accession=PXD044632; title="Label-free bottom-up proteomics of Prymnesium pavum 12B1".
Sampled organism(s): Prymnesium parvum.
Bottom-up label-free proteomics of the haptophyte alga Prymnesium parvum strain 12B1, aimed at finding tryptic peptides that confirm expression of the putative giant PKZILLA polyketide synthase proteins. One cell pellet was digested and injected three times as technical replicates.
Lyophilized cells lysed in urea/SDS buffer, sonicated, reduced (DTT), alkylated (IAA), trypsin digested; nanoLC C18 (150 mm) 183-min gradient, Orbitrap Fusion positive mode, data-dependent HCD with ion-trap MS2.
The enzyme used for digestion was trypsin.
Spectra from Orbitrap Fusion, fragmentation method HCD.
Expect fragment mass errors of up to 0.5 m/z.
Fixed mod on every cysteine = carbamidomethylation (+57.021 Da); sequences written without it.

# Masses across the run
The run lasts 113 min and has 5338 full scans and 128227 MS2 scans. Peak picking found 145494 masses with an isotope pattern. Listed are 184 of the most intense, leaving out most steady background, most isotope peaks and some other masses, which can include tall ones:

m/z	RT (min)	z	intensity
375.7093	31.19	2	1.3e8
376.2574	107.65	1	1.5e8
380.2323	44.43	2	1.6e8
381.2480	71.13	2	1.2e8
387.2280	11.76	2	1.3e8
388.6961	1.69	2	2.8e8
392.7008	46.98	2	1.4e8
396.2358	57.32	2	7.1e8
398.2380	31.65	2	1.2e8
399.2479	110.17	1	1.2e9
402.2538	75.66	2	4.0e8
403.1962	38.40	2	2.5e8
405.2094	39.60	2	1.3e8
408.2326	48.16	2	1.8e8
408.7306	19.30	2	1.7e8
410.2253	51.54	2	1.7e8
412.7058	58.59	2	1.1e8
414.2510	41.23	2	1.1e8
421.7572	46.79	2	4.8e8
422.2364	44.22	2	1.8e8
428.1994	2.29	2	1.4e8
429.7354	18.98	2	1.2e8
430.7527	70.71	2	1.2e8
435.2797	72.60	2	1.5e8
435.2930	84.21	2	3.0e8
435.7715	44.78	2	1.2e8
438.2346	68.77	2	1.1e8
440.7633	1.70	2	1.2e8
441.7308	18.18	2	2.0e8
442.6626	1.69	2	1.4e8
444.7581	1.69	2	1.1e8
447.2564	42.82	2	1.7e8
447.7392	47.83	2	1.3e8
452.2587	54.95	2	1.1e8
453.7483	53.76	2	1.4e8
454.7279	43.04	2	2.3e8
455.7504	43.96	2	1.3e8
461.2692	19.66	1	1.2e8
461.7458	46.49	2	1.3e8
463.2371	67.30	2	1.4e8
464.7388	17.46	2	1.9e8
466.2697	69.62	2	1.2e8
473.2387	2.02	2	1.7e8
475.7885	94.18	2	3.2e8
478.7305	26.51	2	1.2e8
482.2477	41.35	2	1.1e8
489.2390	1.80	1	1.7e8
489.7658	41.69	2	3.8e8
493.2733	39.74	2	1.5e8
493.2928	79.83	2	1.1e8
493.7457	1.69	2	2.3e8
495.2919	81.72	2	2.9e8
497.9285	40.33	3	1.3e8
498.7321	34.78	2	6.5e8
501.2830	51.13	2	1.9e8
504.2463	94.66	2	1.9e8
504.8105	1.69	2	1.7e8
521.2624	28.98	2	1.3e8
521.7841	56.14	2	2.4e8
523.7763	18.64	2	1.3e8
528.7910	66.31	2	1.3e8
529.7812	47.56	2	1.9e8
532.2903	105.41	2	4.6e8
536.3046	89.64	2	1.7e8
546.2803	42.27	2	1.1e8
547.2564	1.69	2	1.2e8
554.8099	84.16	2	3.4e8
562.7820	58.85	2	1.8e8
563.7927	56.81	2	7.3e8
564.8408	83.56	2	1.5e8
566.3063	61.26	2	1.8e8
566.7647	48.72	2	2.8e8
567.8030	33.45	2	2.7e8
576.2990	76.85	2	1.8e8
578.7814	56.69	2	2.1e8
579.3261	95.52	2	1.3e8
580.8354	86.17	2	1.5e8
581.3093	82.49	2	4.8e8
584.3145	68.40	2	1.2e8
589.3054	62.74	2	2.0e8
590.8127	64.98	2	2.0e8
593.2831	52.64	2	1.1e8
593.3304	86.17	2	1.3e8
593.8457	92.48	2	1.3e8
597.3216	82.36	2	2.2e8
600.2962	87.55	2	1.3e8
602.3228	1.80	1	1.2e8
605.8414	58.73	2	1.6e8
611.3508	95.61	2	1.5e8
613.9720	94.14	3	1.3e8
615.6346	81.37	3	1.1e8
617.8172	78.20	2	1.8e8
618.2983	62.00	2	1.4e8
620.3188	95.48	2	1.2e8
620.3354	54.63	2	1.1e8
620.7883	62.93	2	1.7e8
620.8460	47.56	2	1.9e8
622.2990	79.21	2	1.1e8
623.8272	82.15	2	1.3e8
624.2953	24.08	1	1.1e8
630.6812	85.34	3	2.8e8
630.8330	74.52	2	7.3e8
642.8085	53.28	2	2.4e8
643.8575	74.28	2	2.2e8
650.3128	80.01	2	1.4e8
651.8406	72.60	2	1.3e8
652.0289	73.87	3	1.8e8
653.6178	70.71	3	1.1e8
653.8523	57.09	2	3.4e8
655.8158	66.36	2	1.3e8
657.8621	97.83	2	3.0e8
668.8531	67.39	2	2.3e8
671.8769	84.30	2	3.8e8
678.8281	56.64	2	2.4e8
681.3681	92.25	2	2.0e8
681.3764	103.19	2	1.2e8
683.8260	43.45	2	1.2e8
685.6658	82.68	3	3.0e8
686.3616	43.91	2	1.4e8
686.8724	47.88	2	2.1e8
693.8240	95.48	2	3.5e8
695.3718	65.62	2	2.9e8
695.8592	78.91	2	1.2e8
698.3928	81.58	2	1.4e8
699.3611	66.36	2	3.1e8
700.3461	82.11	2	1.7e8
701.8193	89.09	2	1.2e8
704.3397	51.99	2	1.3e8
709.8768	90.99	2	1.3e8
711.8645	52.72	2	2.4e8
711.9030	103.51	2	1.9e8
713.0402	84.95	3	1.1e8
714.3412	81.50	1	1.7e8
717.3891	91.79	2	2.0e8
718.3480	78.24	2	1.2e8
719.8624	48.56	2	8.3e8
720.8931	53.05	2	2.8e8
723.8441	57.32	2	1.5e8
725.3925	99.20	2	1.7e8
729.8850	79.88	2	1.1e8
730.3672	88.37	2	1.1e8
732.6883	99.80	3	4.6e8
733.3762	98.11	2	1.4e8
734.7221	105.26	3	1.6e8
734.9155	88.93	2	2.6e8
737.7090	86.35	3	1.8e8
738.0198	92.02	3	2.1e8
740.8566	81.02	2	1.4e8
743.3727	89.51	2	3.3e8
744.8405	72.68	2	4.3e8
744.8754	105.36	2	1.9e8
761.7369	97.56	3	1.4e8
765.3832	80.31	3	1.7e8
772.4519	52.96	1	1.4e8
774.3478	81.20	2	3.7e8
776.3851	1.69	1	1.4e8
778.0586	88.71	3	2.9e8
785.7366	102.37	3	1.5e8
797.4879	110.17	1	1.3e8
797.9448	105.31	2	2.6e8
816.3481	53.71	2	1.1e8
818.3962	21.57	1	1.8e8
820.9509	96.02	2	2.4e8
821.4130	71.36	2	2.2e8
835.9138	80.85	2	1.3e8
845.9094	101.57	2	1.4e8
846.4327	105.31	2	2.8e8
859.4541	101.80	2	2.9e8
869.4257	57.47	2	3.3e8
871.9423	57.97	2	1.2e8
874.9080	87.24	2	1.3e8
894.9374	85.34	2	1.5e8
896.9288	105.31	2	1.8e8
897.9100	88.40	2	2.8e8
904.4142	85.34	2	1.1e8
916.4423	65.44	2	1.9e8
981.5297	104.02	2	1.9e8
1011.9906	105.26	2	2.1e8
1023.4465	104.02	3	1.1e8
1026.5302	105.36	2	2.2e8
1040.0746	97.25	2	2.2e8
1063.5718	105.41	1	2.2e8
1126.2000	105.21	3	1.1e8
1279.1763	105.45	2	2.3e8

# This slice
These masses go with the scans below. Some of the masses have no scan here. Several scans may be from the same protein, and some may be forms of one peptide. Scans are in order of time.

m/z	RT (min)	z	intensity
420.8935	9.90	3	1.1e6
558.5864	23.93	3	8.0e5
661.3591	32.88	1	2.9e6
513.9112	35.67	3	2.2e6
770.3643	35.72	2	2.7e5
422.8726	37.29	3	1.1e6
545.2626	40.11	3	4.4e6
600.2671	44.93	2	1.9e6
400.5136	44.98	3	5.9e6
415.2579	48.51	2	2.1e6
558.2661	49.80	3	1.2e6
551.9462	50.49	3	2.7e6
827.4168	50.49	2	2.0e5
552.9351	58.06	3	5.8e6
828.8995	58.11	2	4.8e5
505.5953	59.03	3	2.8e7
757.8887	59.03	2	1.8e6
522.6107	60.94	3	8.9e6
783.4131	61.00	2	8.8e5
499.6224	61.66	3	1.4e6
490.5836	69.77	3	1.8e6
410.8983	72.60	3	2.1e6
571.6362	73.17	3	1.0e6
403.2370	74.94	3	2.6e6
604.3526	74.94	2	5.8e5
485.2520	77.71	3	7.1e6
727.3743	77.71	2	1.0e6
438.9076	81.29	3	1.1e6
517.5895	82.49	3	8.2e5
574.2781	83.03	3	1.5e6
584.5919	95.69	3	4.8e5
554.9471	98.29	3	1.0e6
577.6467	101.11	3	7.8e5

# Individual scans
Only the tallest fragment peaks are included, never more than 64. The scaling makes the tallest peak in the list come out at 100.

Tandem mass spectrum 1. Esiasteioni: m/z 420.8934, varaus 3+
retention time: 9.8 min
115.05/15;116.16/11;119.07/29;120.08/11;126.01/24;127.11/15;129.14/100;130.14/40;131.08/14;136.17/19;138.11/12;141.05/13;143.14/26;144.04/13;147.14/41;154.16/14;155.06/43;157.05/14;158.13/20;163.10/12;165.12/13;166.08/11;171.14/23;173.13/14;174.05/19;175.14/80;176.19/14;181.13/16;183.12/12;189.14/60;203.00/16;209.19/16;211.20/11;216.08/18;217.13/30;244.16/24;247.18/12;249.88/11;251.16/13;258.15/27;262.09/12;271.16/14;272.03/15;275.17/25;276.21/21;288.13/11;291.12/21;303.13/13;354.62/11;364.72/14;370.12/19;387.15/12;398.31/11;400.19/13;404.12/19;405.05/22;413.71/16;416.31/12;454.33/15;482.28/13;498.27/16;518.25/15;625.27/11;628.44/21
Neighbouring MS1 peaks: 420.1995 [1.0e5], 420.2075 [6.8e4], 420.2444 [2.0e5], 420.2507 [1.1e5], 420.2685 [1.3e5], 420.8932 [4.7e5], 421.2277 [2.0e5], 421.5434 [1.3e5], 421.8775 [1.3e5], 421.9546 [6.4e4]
Peptide candidates: no peptide assigned

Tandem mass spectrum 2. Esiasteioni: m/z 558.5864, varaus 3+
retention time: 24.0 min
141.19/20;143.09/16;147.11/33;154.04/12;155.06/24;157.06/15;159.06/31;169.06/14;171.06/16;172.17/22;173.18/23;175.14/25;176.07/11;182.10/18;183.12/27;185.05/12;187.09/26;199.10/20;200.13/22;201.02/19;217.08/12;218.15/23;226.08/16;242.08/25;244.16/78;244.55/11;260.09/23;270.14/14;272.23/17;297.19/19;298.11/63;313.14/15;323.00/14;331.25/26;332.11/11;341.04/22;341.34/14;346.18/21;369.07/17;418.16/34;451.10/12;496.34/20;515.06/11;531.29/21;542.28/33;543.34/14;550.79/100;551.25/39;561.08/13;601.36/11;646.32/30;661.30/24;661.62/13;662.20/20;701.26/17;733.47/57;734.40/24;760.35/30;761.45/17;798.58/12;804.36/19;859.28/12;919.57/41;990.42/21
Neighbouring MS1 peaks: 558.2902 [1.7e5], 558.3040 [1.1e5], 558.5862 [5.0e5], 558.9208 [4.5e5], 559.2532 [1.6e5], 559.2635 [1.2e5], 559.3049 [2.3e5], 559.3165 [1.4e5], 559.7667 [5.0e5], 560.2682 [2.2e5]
Peptide candidates: unassigned

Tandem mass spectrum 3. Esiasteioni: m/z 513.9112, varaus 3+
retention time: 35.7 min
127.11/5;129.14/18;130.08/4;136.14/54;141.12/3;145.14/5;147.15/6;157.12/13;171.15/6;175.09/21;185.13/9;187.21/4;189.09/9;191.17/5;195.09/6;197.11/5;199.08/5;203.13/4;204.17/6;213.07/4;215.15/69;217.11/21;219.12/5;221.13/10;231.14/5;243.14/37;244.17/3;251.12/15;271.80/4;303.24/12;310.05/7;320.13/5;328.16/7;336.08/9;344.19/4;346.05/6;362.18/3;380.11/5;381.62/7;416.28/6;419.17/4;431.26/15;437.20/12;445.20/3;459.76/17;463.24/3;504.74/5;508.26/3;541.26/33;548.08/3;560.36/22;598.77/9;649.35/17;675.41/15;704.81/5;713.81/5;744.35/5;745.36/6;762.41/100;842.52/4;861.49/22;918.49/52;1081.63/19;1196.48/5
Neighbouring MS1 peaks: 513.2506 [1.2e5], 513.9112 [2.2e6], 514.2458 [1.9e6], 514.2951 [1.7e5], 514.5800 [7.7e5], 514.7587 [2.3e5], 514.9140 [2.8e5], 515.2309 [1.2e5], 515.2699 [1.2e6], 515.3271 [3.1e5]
Peptide candidates: {"LETDYGVSDEQKR": 0.99}
From: SAM domain-containing protein (AB1Y20_010436, A0AB34IPP8)
Assignments: Imm-Y (136.14); y1-H2O (157.12); y1 (175.09); a2 (215.15); b2 (243.14); y2 (303.24); b3 (344.19); y6^2 (381.62); y8^2 (459.76); y9^2 (541.26); y4 (560.36); y10^2 (598.77); y11^2 (649.35); y5 (675.41); y12-H2O^2 (704.81); y12^2 (713.81); y6-H2O (744.35); y6-NH3 (745.36); y6 (762.41); y7 (861.49); y8 (918.49); y9 (1081.63); y10 (1196.48)

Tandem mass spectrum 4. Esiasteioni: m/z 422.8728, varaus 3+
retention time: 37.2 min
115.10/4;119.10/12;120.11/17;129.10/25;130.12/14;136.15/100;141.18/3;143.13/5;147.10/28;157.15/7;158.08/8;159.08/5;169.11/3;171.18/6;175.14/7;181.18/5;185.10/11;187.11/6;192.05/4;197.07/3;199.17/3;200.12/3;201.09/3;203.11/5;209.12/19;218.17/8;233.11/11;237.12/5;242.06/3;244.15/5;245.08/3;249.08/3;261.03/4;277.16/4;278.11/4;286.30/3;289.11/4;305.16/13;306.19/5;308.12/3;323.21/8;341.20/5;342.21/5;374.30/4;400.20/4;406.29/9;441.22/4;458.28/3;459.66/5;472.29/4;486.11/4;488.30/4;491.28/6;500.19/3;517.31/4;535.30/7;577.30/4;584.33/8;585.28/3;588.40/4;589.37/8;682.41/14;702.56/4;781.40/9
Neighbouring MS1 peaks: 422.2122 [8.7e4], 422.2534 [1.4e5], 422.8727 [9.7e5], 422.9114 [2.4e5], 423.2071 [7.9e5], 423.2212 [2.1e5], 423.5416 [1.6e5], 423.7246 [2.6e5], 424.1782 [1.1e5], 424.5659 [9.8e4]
Peptide candidates: {"YNAHVFETSAK": 0.99}
From: Uncharacterized protein (AB1Y20_003767, A0AB34J5U9)
Assignments: Imm-F (120.11); y1-H2O (129.10); Imm-Y (136.15); y1 (147.10); y2-NH3 (201.09); y2 (218.17); y3 (305.16); y4 (406.29); y5 (535.30); y6 (682.41); y7 (781.40)

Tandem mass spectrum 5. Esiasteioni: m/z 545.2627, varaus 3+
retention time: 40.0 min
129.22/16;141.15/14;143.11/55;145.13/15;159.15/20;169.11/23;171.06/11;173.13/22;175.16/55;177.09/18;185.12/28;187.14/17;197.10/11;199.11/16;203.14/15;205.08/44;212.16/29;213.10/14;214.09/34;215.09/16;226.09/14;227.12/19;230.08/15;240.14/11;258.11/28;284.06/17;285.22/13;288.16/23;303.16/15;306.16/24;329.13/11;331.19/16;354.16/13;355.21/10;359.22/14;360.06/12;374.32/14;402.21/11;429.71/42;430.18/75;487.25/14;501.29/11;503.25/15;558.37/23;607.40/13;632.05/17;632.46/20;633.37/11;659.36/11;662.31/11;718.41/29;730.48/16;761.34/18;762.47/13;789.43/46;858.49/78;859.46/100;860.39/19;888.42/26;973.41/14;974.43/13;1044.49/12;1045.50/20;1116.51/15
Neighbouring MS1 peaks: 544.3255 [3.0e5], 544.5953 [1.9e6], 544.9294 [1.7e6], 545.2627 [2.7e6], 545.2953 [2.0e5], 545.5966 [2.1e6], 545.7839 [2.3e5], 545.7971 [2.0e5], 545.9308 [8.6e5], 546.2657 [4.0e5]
Peptide candidates: {"FGTAAAAADPEEEAKR": 0.99}
From: SAP domain-containing protein (AB1Y20_002707, A0AB34J8Q9)
Assignments: y1 (175.16); a2 (177.09); b2-H2O (187.14); b2 (205.08); b3-H2O (288.16); y2 (303.16); b3 (306.16); b8^2 (331.19); b4-H2O (359.22); y3 (374.32); y7^2 (429.71); y8^2 (487.25); b6-H2O (501.29); y4 (503.25); y10^2 (558.37); y5 (632.46); y5+i (633.37); b15^2 (730.48); y6 (761.34); y7 (858.49); y8 (973.41); y9 (1044.49)

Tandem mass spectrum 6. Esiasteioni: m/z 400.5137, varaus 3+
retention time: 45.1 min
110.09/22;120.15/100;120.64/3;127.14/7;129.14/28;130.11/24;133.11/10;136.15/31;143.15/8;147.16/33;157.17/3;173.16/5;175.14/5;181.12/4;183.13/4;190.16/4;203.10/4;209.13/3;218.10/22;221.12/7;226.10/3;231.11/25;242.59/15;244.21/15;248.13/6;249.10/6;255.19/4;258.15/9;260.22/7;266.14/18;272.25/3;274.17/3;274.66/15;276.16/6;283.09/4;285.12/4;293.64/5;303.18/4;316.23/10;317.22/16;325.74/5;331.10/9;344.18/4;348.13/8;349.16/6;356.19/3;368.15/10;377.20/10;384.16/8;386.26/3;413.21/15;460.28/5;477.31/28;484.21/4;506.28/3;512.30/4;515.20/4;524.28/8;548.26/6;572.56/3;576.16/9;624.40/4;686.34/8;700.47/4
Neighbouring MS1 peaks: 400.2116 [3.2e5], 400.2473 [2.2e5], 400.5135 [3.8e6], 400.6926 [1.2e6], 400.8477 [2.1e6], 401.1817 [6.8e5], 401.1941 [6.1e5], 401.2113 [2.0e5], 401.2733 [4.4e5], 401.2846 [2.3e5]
Peptide candidates: {"GAHM[+15.9949]YFCGLK": 0.99}
From: ferredoxin--NADP(+) reductase (AB1Y20_018307, A0AB34JQG2)
Assignments: Imm-H (110.09); Imm-F (120.15); b2 (129.14); Imm-Y (136.15); y1 (147.16); b3-H2O (248.13); y2 (260.22); b3 (266.14); y3 (317.22); b4 (413.21); y4-NH3 (460.28); y4 (477.31); b5 (576.16); y5 (624.40)

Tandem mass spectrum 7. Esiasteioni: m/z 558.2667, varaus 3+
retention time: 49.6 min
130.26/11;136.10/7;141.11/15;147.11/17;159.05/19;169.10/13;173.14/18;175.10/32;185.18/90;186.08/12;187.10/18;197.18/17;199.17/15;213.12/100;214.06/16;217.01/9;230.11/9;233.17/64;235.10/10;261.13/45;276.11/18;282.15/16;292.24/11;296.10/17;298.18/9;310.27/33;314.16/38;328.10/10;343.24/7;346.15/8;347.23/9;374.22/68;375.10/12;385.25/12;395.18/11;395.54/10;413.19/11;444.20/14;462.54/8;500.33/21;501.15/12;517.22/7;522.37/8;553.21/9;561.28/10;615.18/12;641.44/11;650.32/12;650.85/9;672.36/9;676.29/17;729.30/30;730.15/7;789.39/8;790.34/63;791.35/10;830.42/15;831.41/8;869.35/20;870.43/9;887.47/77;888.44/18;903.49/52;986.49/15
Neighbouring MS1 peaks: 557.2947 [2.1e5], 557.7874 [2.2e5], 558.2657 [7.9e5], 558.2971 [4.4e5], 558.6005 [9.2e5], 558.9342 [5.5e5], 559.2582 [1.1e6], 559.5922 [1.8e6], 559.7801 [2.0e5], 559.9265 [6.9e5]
Peptide candidates: {"M[+15.9949]LIPDTVGTGGDSHTR": 0.99}
From: Aconitate hydratase B (AB1Y20_016560, A0AB34IB11)
Assignments: y1 (175.10); a2 (233.17); b2 (261.13); y2 (276.11); a3 (346.15); b3 (374.22); b3+i (375.10); y3-H2O (395.18); y3 (413.19); y9^2 (444.20); y4 (500.33); y5 (615.18); y13-H2O^2 (641.44); y13^2 (650.32); y6 (672.36); y7 (729.30); y7+i (730.15); y8 (830.42); y8+i (831.41); y9-H2O (869.35); y9-H2O+i (870.43); y9 (887.47); y9+i (888.44); y10 (986.49)

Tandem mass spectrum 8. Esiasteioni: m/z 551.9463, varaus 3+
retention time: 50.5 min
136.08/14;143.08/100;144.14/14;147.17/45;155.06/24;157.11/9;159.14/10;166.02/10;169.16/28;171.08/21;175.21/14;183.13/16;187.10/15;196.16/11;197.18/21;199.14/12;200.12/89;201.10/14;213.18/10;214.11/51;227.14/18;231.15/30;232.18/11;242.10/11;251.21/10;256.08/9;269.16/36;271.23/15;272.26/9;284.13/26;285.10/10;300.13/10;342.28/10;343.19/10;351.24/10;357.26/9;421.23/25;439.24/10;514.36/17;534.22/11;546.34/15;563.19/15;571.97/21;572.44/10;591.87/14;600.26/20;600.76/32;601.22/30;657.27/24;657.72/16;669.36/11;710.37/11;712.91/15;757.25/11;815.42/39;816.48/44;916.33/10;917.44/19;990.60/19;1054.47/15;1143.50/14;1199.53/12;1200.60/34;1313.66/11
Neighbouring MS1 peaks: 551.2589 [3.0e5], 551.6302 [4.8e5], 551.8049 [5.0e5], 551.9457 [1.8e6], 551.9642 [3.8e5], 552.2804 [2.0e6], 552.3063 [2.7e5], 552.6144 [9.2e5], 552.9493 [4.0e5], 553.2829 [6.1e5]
Peptide candidates: {"AAAQIGPETPNRWDK": 0.99}
From: Nucleoplasmin-like domain-containing protein (AB1Y20_005902, A0AB34J2Y4)
Assignments: b2 (143.08); y1 (147.17); Imm-W (159.14); b3-H2O (196.16); b3 (214.11); b4 (342.28); prec-H2O^3 (546.34); y9^2 (571.97); y10^2 (600.76); y11^2 (657.27); y6 (815.42); y7 (916.33); y10 (1199.53)

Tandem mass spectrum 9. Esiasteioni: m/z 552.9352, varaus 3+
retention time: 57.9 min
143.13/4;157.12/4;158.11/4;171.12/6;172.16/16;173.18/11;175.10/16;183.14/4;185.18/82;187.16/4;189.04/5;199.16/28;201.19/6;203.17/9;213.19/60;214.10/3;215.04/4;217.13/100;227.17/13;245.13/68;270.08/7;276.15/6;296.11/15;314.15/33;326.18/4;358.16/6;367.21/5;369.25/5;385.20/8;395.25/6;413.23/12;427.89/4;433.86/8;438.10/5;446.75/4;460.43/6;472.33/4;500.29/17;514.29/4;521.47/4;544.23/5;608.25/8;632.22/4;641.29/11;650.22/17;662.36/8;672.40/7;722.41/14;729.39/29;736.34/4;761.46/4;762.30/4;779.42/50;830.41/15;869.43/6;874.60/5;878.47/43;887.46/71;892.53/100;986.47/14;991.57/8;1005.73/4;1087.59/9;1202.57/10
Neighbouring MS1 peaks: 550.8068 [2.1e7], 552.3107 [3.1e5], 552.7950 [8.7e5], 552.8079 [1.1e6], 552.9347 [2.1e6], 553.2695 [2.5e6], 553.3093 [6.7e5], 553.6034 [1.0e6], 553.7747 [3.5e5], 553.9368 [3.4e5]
Compared with scan 7, the neutral mass is about 15.99 Da lighter. Shared peaks include that scan's y3, y4, y6, y7, y8, y9, y10 and y13^2. Shifted by that mass: that scan's b2 to 245.13, b3 to 358.16.
Peptide candidates: {"MLIPDTVGTGGDSHTR": 0.99}
From: Aconitate hydratase B (AB1Y20_016560, A0AB34IB11)
Assignments: y1-H2O (157.12); y1 (175.10); a2 (217.13); b2-H2O (227.17); b2 (245.13); y2 (276.15); b3 (358.16); y3-H2O (395.25); y3 (413.23); y4 (500.29); y11^2 (544.23); y13-H2O^2 (641.29); y13^2 (650.22); y6 (672.40); y7 (729.39); y8 (830.41); y9-H2O (869.43); y9 (887.46); y10 (986.47); y11 (1087.59); y12 (1202.57)

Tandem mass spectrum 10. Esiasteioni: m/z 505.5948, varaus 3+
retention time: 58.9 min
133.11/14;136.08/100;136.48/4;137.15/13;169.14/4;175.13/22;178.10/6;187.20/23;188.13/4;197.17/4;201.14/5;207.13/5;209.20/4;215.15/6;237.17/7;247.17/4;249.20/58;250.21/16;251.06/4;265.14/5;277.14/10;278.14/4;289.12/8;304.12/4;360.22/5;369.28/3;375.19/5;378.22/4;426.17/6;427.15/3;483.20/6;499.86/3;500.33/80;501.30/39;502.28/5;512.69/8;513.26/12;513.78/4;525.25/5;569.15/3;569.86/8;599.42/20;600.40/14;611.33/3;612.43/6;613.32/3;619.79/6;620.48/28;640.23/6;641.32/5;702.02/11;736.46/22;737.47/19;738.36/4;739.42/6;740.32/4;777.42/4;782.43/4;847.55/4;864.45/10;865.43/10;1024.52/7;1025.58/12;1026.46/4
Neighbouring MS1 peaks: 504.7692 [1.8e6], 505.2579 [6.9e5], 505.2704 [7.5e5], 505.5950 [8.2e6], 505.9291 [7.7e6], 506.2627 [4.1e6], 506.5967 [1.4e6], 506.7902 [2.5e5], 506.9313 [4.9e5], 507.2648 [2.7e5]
Peptide candidates: {"LYTLCQHVPVER": 0.99}
From: 60S ribosomal protein L31 (AB1Y20_016832, A0AB34I946)
Assignments: Imm-Y (136.08); y1 (175.13); a2 (249.20); b2 (277.14); y7^3 (289.12); y2 (304.12); b3 (378.22); y4 (500.33); y8^2 (512.69); y5 (599.42); y10^2 (619.79); y6 (736.46); y7 (864.45); y8 (1024.52)

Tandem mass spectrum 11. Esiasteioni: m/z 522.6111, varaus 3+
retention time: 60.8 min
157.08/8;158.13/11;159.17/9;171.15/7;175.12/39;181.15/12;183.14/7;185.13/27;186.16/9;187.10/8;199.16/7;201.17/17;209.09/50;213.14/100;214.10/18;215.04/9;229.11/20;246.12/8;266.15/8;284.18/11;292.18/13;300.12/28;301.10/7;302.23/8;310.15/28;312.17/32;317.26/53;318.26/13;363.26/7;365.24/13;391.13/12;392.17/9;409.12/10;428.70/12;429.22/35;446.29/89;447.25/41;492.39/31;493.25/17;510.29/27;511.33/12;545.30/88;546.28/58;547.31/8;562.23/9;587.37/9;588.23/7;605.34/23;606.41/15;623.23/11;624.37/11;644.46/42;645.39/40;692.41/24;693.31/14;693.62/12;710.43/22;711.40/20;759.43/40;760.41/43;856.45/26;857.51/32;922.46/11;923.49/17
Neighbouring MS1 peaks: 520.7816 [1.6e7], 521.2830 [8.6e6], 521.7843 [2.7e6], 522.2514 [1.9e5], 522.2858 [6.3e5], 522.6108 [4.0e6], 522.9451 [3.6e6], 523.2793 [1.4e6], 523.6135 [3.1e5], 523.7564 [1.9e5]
Peptide candidates: {"AHTVTLSPDVVEAAR": 0.99}
From: Aconitate hydratase B (AB1Y20_016560, A0AB34IB11)
Assignments: y1-NH3 (158.13); y1 (175.12); a2 (181.15); b2 (209.09); y2-NH3 (229.11); y2 (246.12); b3-H2O (292.18); b3 (310.15); b6^2 (312.17); y3 (317.26); b4 (409.12); y8^2 (428.70); y4 (446.29); b5 (510.29); y5 (545.30); b6-H2O (605.34); b6 (623.23); y6 (644.46); b7-H2O (692.41); b7-H2O+i (693.31); b7 (710.43); y7 (759.43); y8 (856.45); b9 (922.46)

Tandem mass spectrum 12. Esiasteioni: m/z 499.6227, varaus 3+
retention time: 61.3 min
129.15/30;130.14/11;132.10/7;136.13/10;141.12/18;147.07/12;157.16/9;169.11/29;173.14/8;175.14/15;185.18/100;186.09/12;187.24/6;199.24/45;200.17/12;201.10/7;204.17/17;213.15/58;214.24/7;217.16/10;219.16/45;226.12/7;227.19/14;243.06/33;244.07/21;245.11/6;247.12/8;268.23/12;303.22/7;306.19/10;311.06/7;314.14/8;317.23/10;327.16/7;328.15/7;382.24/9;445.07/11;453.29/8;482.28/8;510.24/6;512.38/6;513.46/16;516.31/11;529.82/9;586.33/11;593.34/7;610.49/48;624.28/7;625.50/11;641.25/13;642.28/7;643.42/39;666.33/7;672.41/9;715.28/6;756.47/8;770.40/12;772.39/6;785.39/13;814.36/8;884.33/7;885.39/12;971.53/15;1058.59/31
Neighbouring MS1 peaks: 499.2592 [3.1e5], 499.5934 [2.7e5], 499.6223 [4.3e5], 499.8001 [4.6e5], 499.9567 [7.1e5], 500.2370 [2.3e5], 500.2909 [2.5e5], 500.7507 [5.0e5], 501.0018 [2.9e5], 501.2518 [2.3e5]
Peptide candidates: {"LVLISSNCPPLRK": 0.99}
From: Ribosomal protein eL8/eL30/eS12/Gadd45 domain-containing protein (AB1Y20_007858, A0AB34IT12)
Assignments: y1-H2O (129.15); y1 (147.07); a2 (185.18); b2 (213.15); y2 (303.22); y4 (513.46); y9^2 (529.82); y10^2 (586.33); y5-NH3 (593.34); y5 (610.49); y6 (770.40); y7 (884.33); y8 (971.53); y9 (1058.59)

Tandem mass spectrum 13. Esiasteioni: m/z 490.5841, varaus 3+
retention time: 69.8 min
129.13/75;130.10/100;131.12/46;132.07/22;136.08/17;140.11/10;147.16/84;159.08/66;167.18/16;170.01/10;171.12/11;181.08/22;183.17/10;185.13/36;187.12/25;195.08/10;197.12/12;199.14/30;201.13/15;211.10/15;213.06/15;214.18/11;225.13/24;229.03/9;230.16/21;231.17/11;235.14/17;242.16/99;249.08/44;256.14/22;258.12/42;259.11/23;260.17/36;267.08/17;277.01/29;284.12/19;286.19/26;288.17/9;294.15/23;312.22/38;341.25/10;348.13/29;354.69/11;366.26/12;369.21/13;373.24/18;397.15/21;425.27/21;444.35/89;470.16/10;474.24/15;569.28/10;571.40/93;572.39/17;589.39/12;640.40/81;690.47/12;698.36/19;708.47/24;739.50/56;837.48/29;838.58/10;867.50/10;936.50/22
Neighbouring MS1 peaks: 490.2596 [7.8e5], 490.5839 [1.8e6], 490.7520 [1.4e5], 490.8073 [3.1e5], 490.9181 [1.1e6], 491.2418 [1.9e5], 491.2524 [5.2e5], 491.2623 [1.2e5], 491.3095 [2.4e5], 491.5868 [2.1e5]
Peptide candidates: {"M[+15.9949]EAWVEHPTLLK": 0.99}
From: Aconitate hydratase B (AB1Y20_016560, A0AB34IB11)
Assignments: y1-H2O (129.13); y1 (147.16); Imm-W (159.08); y3^2 (187.12); y2-H2O (242.16); a2 (249.08); y2 (260.17); b2 (277.01); y5^2 (286.19); b3 (348.13); y6^2 (354.69); y3 (373.24); y4 (474.24); y5 (571.40); y5+i (572.39); y6 (708.47); y7 (837.48); y7+i (838.58); y8 (936.50)

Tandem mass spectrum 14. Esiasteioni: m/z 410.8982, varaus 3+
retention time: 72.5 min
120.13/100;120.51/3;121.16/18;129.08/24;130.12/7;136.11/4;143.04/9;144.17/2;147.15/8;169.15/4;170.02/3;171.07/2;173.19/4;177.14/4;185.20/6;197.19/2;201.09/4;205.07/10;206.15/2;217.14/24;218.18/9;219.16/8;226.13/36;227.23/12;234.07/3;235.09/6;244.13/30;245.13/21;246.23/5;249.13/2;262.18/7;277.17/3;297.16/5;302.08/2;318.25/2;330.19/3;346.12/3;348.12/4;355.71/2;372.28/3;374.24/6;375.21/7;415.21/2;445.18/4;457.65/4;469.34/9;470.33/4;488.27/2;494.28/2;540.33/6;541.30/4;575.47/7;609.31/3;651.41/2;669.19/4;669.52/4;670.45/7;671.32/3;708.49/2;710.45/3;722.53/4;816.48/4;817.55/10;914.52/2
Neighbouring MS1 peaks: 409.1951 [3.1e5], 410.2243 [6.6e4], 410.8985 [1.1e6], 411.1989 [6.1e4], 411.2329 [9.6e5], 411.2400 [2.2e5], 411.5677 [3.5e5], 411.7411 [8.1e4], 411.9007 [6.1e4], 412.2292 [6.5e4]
Peptide candidates: {"FGIPFEAPKPK": 0.99}
From: SAP domain-containing protein (AB1Y20_002707, A0AB34J8Q9)
Assignments: Imm-F (120.13); y1-H2O (129.08); y1 (147.15); a2 (177.14); b2 (205.07); y2-H2O (226.13); y2 (244.13); b3 (318.25); b6^2 (346.12); y3 (372.28); b4 (415.21); y4 (469.34); y4+i (470.33); b9^2 (494.28); y5 (540.33); y6-H2O (651.41); y6 (669.52); y7 (816.48)

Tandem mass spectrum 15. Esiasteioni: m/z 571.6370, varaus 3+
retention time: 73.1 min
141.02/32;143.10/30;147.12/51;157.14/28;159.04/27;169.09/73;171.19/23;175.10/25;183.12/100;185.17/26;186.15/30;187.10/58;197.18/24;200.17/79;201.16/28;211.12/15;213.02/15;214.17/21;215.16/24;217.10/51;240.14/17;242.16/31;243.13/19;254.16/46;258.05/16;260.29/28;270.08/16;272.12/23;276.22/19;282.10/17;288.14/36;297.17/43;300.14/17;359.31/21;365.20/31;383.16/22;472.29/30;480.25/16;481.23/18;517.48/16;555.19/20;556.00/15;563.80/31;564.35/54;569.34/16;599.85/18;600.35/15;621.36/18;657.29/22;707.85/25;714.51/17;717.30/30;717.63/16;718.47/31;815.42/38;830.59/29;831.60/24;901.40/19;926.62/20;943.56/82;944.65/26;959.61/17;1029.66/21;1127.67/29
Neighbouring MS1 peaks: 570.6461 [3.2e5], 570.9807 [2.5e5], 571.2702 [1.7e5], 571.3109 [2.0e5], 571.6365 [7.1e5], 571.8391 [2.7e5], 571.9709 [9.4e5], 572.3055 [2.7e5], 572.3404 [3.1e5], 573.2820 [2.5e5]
Peptide candidates: {"EGITDAPAQIAELKEK": 0.99}
From: Aconitate hydratase B (AB1Y20_016560, A0AB34IB11)
Assignments: y1 (147.12); a2 (159.04); b2-H2O (169.09); b2 (187.10); a3 (272.12); y2 (276.22); b3-H2O (282.10); b3 (300.14); y6^2 (359.31); b4-H2O (383.16); y13^3 (472.29); y8^2 (480.25); y4 (517.48); y10^2 (563.80); b6-H2O (569.34); y12^2 (657.29); y13^2 (707.85); y6 (717.30); y7 (830.59); y9 (1029.66)

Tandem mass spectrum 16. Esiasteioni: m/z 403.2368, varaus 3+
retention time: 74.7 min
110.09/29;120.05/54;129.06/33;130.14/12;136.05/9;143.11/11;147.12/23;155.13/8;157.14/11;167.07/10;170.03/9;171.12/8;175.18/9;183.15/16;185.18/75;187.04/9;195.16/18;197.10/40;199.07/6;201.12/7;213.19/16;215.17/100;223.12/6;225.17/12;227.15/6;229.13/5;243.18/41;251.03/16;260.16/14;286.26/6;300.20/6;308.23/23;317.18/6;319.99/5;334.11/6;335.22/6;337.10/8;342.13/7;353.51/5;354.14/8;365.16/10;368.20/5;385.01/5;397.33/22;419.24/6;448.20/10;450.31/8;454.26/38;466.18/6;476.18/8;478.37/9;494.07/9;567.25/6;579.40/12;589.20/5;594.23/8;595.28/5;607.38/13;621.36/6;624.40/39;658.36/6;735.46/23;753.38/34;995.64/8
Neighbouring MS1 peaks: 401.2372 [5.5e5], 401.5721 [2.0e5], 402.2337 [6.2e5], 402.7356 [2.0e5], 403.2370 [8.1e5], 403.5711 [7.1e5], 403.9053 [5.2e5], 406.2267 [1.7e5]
Peptide candidates: {"VLEIEGLGHLK": 0.99}
From: Aconitate hydratase B (AB1Y20_016560, A0AB34IB11)
Assignments: Imm-H (110.09); y1-H2O (129.06); y1 (147.12); a2 (185.18); b2-H2O (195.16); y3^2 (199.07); b2 (213.19); y2-NH3 (243.18); y2 (260.16); b3 (342.13); y4 (454.26); y5 (567.25); y6-NH3 (607.38); y6 (624.40); y7-H2O (735.46); y7 (753.38); y9 (995.64)

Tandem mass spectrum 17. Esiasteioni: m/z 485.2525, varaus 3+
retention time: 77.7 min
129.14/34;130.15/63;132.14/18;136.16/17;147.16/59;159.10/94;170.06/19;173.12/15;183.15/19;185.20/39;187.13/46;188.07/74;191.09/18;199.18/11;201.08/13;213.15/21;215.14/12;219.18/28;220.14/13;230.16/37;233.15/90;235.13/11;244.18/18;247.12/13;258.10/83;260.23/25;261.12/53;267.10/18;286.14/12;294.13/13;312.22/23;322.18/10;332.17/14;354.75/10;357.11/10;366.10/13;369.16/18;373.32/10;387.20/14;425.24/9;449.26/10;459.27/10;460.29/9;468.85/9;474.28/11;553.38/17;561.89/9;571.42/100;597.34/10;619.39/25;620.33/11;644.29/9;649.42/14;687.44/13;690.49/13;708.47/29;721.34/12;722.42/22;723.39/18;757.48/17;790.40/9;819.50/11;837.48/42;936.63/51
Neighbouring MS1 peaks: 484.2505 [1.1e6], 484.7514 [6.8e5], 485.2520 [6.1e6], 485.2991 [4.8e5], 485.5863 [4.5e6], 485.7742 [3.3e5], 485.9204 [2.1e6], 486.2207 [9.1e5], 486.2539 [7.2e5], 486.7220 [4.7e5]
Against scan 13, this peptide measures about 15.99 Da lighter. Recurring here: scan 13's y3, y3^2, y4, y5, y6, y6^2, y7 and y8. Shifted by that mass: that scan's b2 to 261.12, b3 to 332.17.
Peptide candidates: {"MEAWVEHPTLLK": 0.99}
From: Aconitate hydratase B (AB1Y20_016560, A0AB34IB11)
Assignments: y1-H2O (129.14); y1-NH3 (130.15); y1 (147.16); Imm-W (159.10); y3^2 (187.13); a2 (233.15); y2 (260.23); b2 (261.12); b3 (332.17); y6^2 (354.75); y3 (373.32); y8^2 (468.85); y4 (474.28); y9^2 (561.89); y5 (571.42); y10^2 (597.34); y6 (708.47); y7 (837.48); y8 (936.63)

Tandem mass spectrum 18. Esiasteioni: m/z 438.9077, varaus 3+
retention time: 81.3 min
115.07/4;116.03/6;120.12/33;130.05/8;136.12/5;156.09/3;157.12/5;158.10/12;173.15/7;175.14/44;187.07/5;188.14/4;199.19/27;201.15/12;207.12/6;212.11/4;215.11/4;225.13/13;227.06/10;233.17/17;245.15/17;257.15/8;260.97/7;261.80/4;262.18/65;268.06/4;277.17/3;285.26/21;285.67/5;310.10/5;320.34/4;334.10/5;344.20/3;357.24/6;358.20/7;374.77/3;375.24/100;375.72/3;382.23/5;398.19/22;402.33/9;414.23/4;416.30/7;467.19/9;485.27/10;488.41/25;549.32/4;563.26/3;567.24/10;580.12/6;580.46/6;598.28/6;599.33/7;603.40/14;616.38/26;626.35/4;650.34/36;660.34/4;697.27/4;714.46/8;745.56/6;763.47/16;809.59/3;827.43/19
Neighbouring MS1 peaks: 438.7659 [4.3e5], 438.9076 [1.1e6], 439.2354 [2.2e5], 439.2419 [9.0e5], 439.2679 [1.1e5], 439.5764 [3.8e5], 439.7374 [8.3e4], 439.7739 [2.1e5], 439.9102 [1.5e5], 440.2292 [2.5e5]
Peptide candidates: {"LFHSINDLISR": 0.99}
From: Ion transport domain-containing protein (AB1Y20_016059, A0AB34JZJ7)
Assignments: Imm-F (120.12); y1-H2O (157.12); y1-NH3 (158.10); y1 (175.14); a2 (233.17); y2-NH3 or y4^2 (245.15); y2 (262.18); y3-NH3 (358.20); y3 (375.24); b3 (398.19); b7^2 (414.23); b4-H2O (467.19); b4 (485.27); y4 (488.41); b5 (598.28); y5 (603.40); b7 (827.43)

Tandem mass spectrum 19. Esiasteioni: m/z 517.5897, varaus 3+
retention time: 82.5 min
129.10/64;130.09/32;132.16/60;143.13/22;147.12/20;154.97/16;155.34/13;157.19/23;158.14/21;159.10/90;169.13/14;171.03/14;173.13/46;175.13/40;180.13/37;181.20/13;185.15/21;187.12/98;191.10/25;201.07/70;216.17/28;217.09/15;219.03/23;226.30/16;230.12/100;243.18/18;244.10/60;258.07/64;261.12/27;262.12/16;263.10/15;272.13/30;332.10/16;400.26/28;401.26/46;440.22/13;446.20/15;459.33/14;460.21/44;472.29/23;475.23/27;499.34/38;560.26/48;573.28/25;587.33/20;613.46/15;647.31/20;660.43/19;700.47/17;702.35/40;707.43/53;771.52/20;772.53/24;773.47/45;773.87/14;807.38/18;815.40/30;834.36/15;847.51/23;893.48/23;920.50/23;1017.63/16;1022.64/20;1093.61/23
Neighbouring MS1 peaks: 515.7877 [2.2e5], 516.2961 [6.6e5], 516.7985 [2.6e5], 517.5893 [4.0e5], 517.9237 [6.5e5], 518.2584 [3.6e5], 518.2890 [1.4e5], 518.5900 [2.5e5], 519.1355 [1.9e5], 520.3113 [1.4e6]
Peptide candidates: {"AWAEAEWFTSKPK": 0.99}
From: Aconitate hydratase B (AB1Y20_016560, A0AB34IB11)
Assignments: y1-H2O (129.10); y1 (147.12); Imm-W (159.10); a2 (230.12); y2 (244.10); b2 (258.07); b4-H2O (440.22); y4 (459.33); y5 (560.26); y11^2 (647.31); y6 (707.43); y7 (893.48); y8 (1022.64); y9 (1093.61)

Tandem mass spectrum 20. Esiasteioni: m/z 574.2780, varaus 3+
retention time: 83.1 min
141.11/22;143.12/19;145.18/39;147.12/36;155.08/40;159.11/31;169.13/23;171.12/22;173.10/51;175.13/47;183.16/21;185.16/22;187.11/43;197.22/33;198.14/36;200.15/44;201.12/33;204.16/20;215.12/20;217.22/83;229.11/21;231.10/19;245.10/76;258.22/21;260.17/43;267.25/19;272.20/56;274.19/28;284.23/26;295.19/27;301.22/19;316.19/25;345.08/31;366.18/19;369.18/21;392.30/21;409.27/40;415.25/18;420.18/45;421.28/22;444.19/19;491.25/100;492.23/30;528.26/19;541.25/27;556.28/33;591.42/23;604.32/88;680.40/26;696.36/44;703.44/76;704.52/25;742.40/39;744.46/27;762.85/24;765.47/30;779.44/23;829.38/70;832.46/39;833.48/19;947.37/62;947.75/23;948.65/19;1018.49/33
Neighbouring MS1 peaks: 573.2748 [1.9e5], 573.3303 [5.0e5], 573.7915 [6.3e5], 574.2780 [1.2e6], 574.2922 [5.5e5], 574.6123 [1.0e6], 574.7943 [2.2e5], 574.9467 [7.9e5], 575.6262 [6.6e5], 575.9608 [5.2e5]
Peptide candidates: {"VPFFACGLSSVM[+15.9949]HPR": 0.99}
From: coproporphyrinogen oxidase (AB1Y20_003871, A0AB34J8I0)
Assignments: a2 (169.13); y1 (175.13); b2 (197.22); y2 (272.20); a3 (316.19); y3-NH3 (392.30); y3 (409.27); y7^2 (415.25); b4 (491.25); b4+i (492.23); y4 (556.28); y12-H2O^2 (680.40); y6 (742.40); y13^2 (762.85); b7 (779.44); y7 (829.38)

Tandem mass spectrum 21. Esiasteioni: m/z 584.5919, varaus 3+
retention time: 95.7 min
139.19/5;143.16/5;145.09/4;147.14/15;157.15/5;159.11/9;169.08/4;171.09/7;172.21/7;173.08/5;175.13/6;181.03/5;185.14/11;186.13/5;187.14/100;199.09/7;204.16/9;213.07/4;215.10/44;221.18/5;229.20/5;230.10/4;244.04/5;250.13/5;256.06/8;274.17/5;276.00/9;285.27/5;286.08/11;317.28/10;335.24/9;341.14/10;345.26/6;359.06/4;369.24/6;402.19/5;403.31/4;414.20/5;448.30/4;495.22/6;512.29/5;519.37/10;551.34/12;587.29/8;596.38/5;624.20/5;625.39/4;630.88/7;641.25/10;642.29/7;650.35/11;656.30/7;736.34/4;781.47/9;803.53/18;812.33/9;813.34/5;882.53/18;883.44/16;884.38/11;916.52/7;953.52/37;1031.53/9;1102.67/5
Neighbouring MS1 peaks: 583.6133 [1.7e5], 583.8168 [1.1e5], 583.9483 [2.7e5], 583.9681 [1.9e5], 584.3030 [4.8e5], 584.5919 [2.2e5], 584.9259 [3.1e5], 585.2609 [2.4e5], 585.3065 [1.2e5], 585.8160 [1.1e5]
Peptide candidates: {"ESCDSAADLFHAIGMK": 0.98}
From: Thioredoxin domain-containing protein (AB1Y20_003538, A0AB34J512)
Assignments: y1 (147.14); b2-H2O (199.09); y3-H2O (317.28); y3 (335.24); b3-H2O (359.06); y4 (448.30); y5 (519.37); y11^2 (587.29); y12^2 (630.88); b6 (650.35); y7 (803.53); y15^2 (812.33); y8 (916.52); y9 (1031.53); y10 (1102.67)

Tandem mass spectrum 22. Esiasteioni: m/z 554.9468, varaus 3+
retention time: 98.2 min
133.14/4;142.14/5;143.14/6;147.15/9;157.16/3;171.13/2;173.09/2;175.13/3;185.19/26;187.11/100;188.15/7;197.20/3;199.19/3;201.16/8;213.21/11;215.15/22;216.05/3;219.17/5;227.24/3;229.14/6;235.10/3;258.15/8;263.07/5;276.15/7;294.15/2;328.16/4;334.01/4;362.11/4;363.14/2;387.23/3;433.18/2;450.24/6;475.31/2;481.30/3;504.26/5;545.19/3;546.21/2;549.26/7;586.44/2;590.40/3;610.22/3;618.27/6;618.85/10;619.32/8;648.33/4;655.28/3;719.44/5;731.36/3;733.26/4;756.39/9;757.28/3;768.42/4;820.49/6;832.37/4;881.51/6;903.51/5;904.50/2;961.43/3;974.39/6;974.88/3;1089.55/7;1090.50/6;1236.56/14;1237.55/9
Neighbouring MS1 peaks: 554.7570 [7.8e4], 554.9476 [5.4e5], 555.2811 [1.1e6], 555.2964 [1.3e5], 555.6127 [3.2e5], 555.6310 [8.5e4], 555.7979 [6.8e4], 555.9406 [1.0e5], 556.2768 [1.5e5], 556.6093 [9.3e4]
Peptide candidates: {"TILVFDAFHDVEEK": 0.99}
From: Aconitate hydratase B (AB1Y20_016560, A0AB34IB11)
Assignments: y1 (147.15); a2 (187.11); b2-H2O (197.20); b2 (215.15); y2-H2O (258.15); y2 (276.15); b3 (328.16); y3-H2O (387.23); y4 (504.26); y9^2 (545.19); y10^2 (618.85); y5 (619.32); y6 (756.39); y6+i (757.28); y7 (903.51); y7+i (904.50); y8 (974.39); y9 (1089.55); y9+i (1090.50); y10 (1236.56); y10+i (1237.55)

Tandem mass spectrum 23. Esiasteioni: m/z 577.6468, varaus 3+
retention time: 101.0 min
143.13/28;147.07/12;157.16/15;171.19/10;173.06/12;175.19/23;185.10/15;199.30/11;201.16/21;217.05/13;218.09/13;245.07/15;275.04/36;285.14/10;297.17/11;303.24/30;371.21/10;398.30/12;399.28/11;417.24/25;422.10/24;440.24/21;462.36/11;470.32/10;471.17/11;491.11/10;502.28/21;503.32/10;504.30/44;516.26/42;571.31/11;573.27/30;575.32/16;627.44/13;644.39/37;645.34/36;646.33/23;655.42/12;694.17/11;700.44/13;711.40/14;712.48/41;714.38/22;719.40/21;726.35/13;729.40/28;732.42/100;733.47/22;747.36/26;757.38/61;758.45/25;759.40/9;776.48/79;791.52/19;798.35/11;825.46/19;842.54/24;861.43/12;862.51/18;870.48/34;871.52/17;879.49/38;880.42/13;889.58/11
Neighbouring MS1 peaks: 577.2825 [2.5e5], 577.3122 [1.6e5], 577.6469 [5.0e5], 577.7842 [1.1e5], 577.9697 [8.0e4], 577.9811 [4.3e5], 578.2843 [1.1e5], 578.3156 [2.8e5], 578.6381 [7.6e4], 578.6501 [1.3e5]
Peptide candidates: {"IANSITELIGNTPM[+15.9949]LK": 0.99}
From: Cysteine synthase (AB1Y20_004784, A0AB34IZ40)
Assignments: y1 (147.07); a2 (157.16); b2 (185.10); b8^2 (422.10); y4 (504.30); b7-H2O (711.40); y6 (719.40); b7 (729.40); y7 (776.48); b8 (842.54); y8 (889.58)

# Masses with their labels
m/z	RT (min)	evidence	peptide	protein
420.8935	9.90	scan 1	unlabelled	-
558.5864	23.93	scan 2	unlabelled	-
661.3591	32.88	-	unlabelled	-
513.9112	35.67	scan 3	LETDYGVSDEQKR	SAM domain-containing protein (A0AB34IPP8)
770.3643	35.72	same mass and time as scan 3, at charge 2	LETDYGVSDEQKR	SAM domain-containing protein (A0AB34IPP8)
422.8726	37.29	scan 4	YNAHVFETSAK	Uncharacterized protein (A0AB34J5U9)
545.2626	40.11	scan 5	FGTAAAAADPEEEAKR	SAP domain-containing protein (A0AB34J8Q9)
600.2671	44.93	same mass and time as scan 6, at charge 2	GAHM[+15.9949]YFCGLK	ferredoxin--NADP(+) reductase (A0AB34JQG2)
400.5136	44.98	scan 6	GAHM[+15.9949]YFCGLK	ferredoxin--NADP(+) reductase (A0AB34JQG2)
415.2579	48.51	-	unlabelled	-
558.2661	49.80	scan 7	M[+15.9949]LIPDTVGTGGDSHTR	Aconitate hydratase B (A0AB34IB11)
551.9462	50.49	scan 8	AAAQIGPETPNRWDK	Nucleoplasmin-like domain-containing protein (A0AB34J2Y4)
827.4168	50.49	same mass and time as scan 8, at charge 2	AAAQIGPETPNRWDK	Nucleoplasmin-like domain-containing protein (A0AB34J2Y4)
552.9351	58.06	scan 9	MLIPDTVGTGGDSHTR	Aconitate hydratase B (A0AB34IB11)
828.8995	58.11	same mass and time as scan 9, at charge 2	MLIPDTVGTGGDSHTR	Aconitate hydratase B (A0AB34IB11)
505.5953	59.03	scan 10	LYTLCQHVPVER	60S ribosomal protein L31 (A0AB34I946)
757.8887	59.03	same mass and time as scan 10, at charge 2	LYTLCQHVPVER	60S ribosomal protein L31 (A0AB34I946)
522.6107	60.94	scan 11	AHTVTLSPDVVEAAR	Aconitate hydratase B (A0AB34IB11)
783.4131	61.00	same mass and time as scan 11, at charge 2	AHTVTLSPDVVEAAR	Aconitate hydratase B (A0AB34IB11)
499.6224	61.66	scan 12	LVLISSNCPPLRK	Ribosomal protein eL8/eL30/eS12/Gadd45 domain-containing protein (A0AB34IT12)
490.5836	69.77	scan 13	M[+15.9949]EAWVEHPTLLK	Aconitate hydratase B (A0AB34IB11)
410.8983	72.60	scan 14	FGIPFEAPKPK	SAP domain-containing protein (A0AB34J8Q9)
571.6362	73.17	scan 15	EGITDAPAQIAELKEK	Aconitate hydratase B (A0AB34IB11)
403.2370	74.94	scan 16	VLEIEGLGHLK	Aconitate hydratase B (A0AB34IB11)
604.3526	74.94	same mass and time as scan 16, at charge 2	VLEIEGLGHLK	Aconitate hydratase B (A0AB34IB11)
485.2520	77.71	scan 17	MEAWVEHPTLLK	Aconitate hydratase B (A0AB34IB11)
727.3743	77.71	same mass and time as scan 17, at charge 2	MEAWVEHPTLLK	Aconitate hydratase B (A0AB34IB11)
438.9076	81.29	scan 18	LFHSINDLISR	Ion transport domain-containing protein (A0AB34JZJ7)
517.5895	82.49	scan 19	AWAEAEWFTSKPK	Aconitate hydratase B (A0AB34IB11)
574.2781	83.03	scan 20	VPFFACGLSSVM[+15.9949]HPR	coproporphyrinogen oxidase (A0AB34J8I0)
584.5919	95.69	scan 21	ESCDSAADLFHAIGMK	Thioredoxin domain-containing protein (A0AB34J512)
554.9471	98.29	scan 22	TILVFDAFHDVEEK	Aconitate hydratase B (A0AB34IB11)
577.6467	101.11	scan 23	IANSITELIGNTPM[+15.9949]LK	Cysteine synthase (A0AB34IZ40)

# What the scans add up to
- Scans 5 and 14: 2 peptides of SAP domain-containing protein (AB1Y20_002707, A0AB34J8Q9). These scans cover residues 107-117 and 173-188 of its 205 residues.
- Scans 7, 9, 11, 13, 15, 16, 17, 19 and 22: 7 peptides of Aconitate hydratase B (AB1Y20_016560, A0AB34IB11). These scans cover residues 154-167, 181-193, 239-254, 511-526, 603-613, 673-684 and 881-895 of its 900 residues.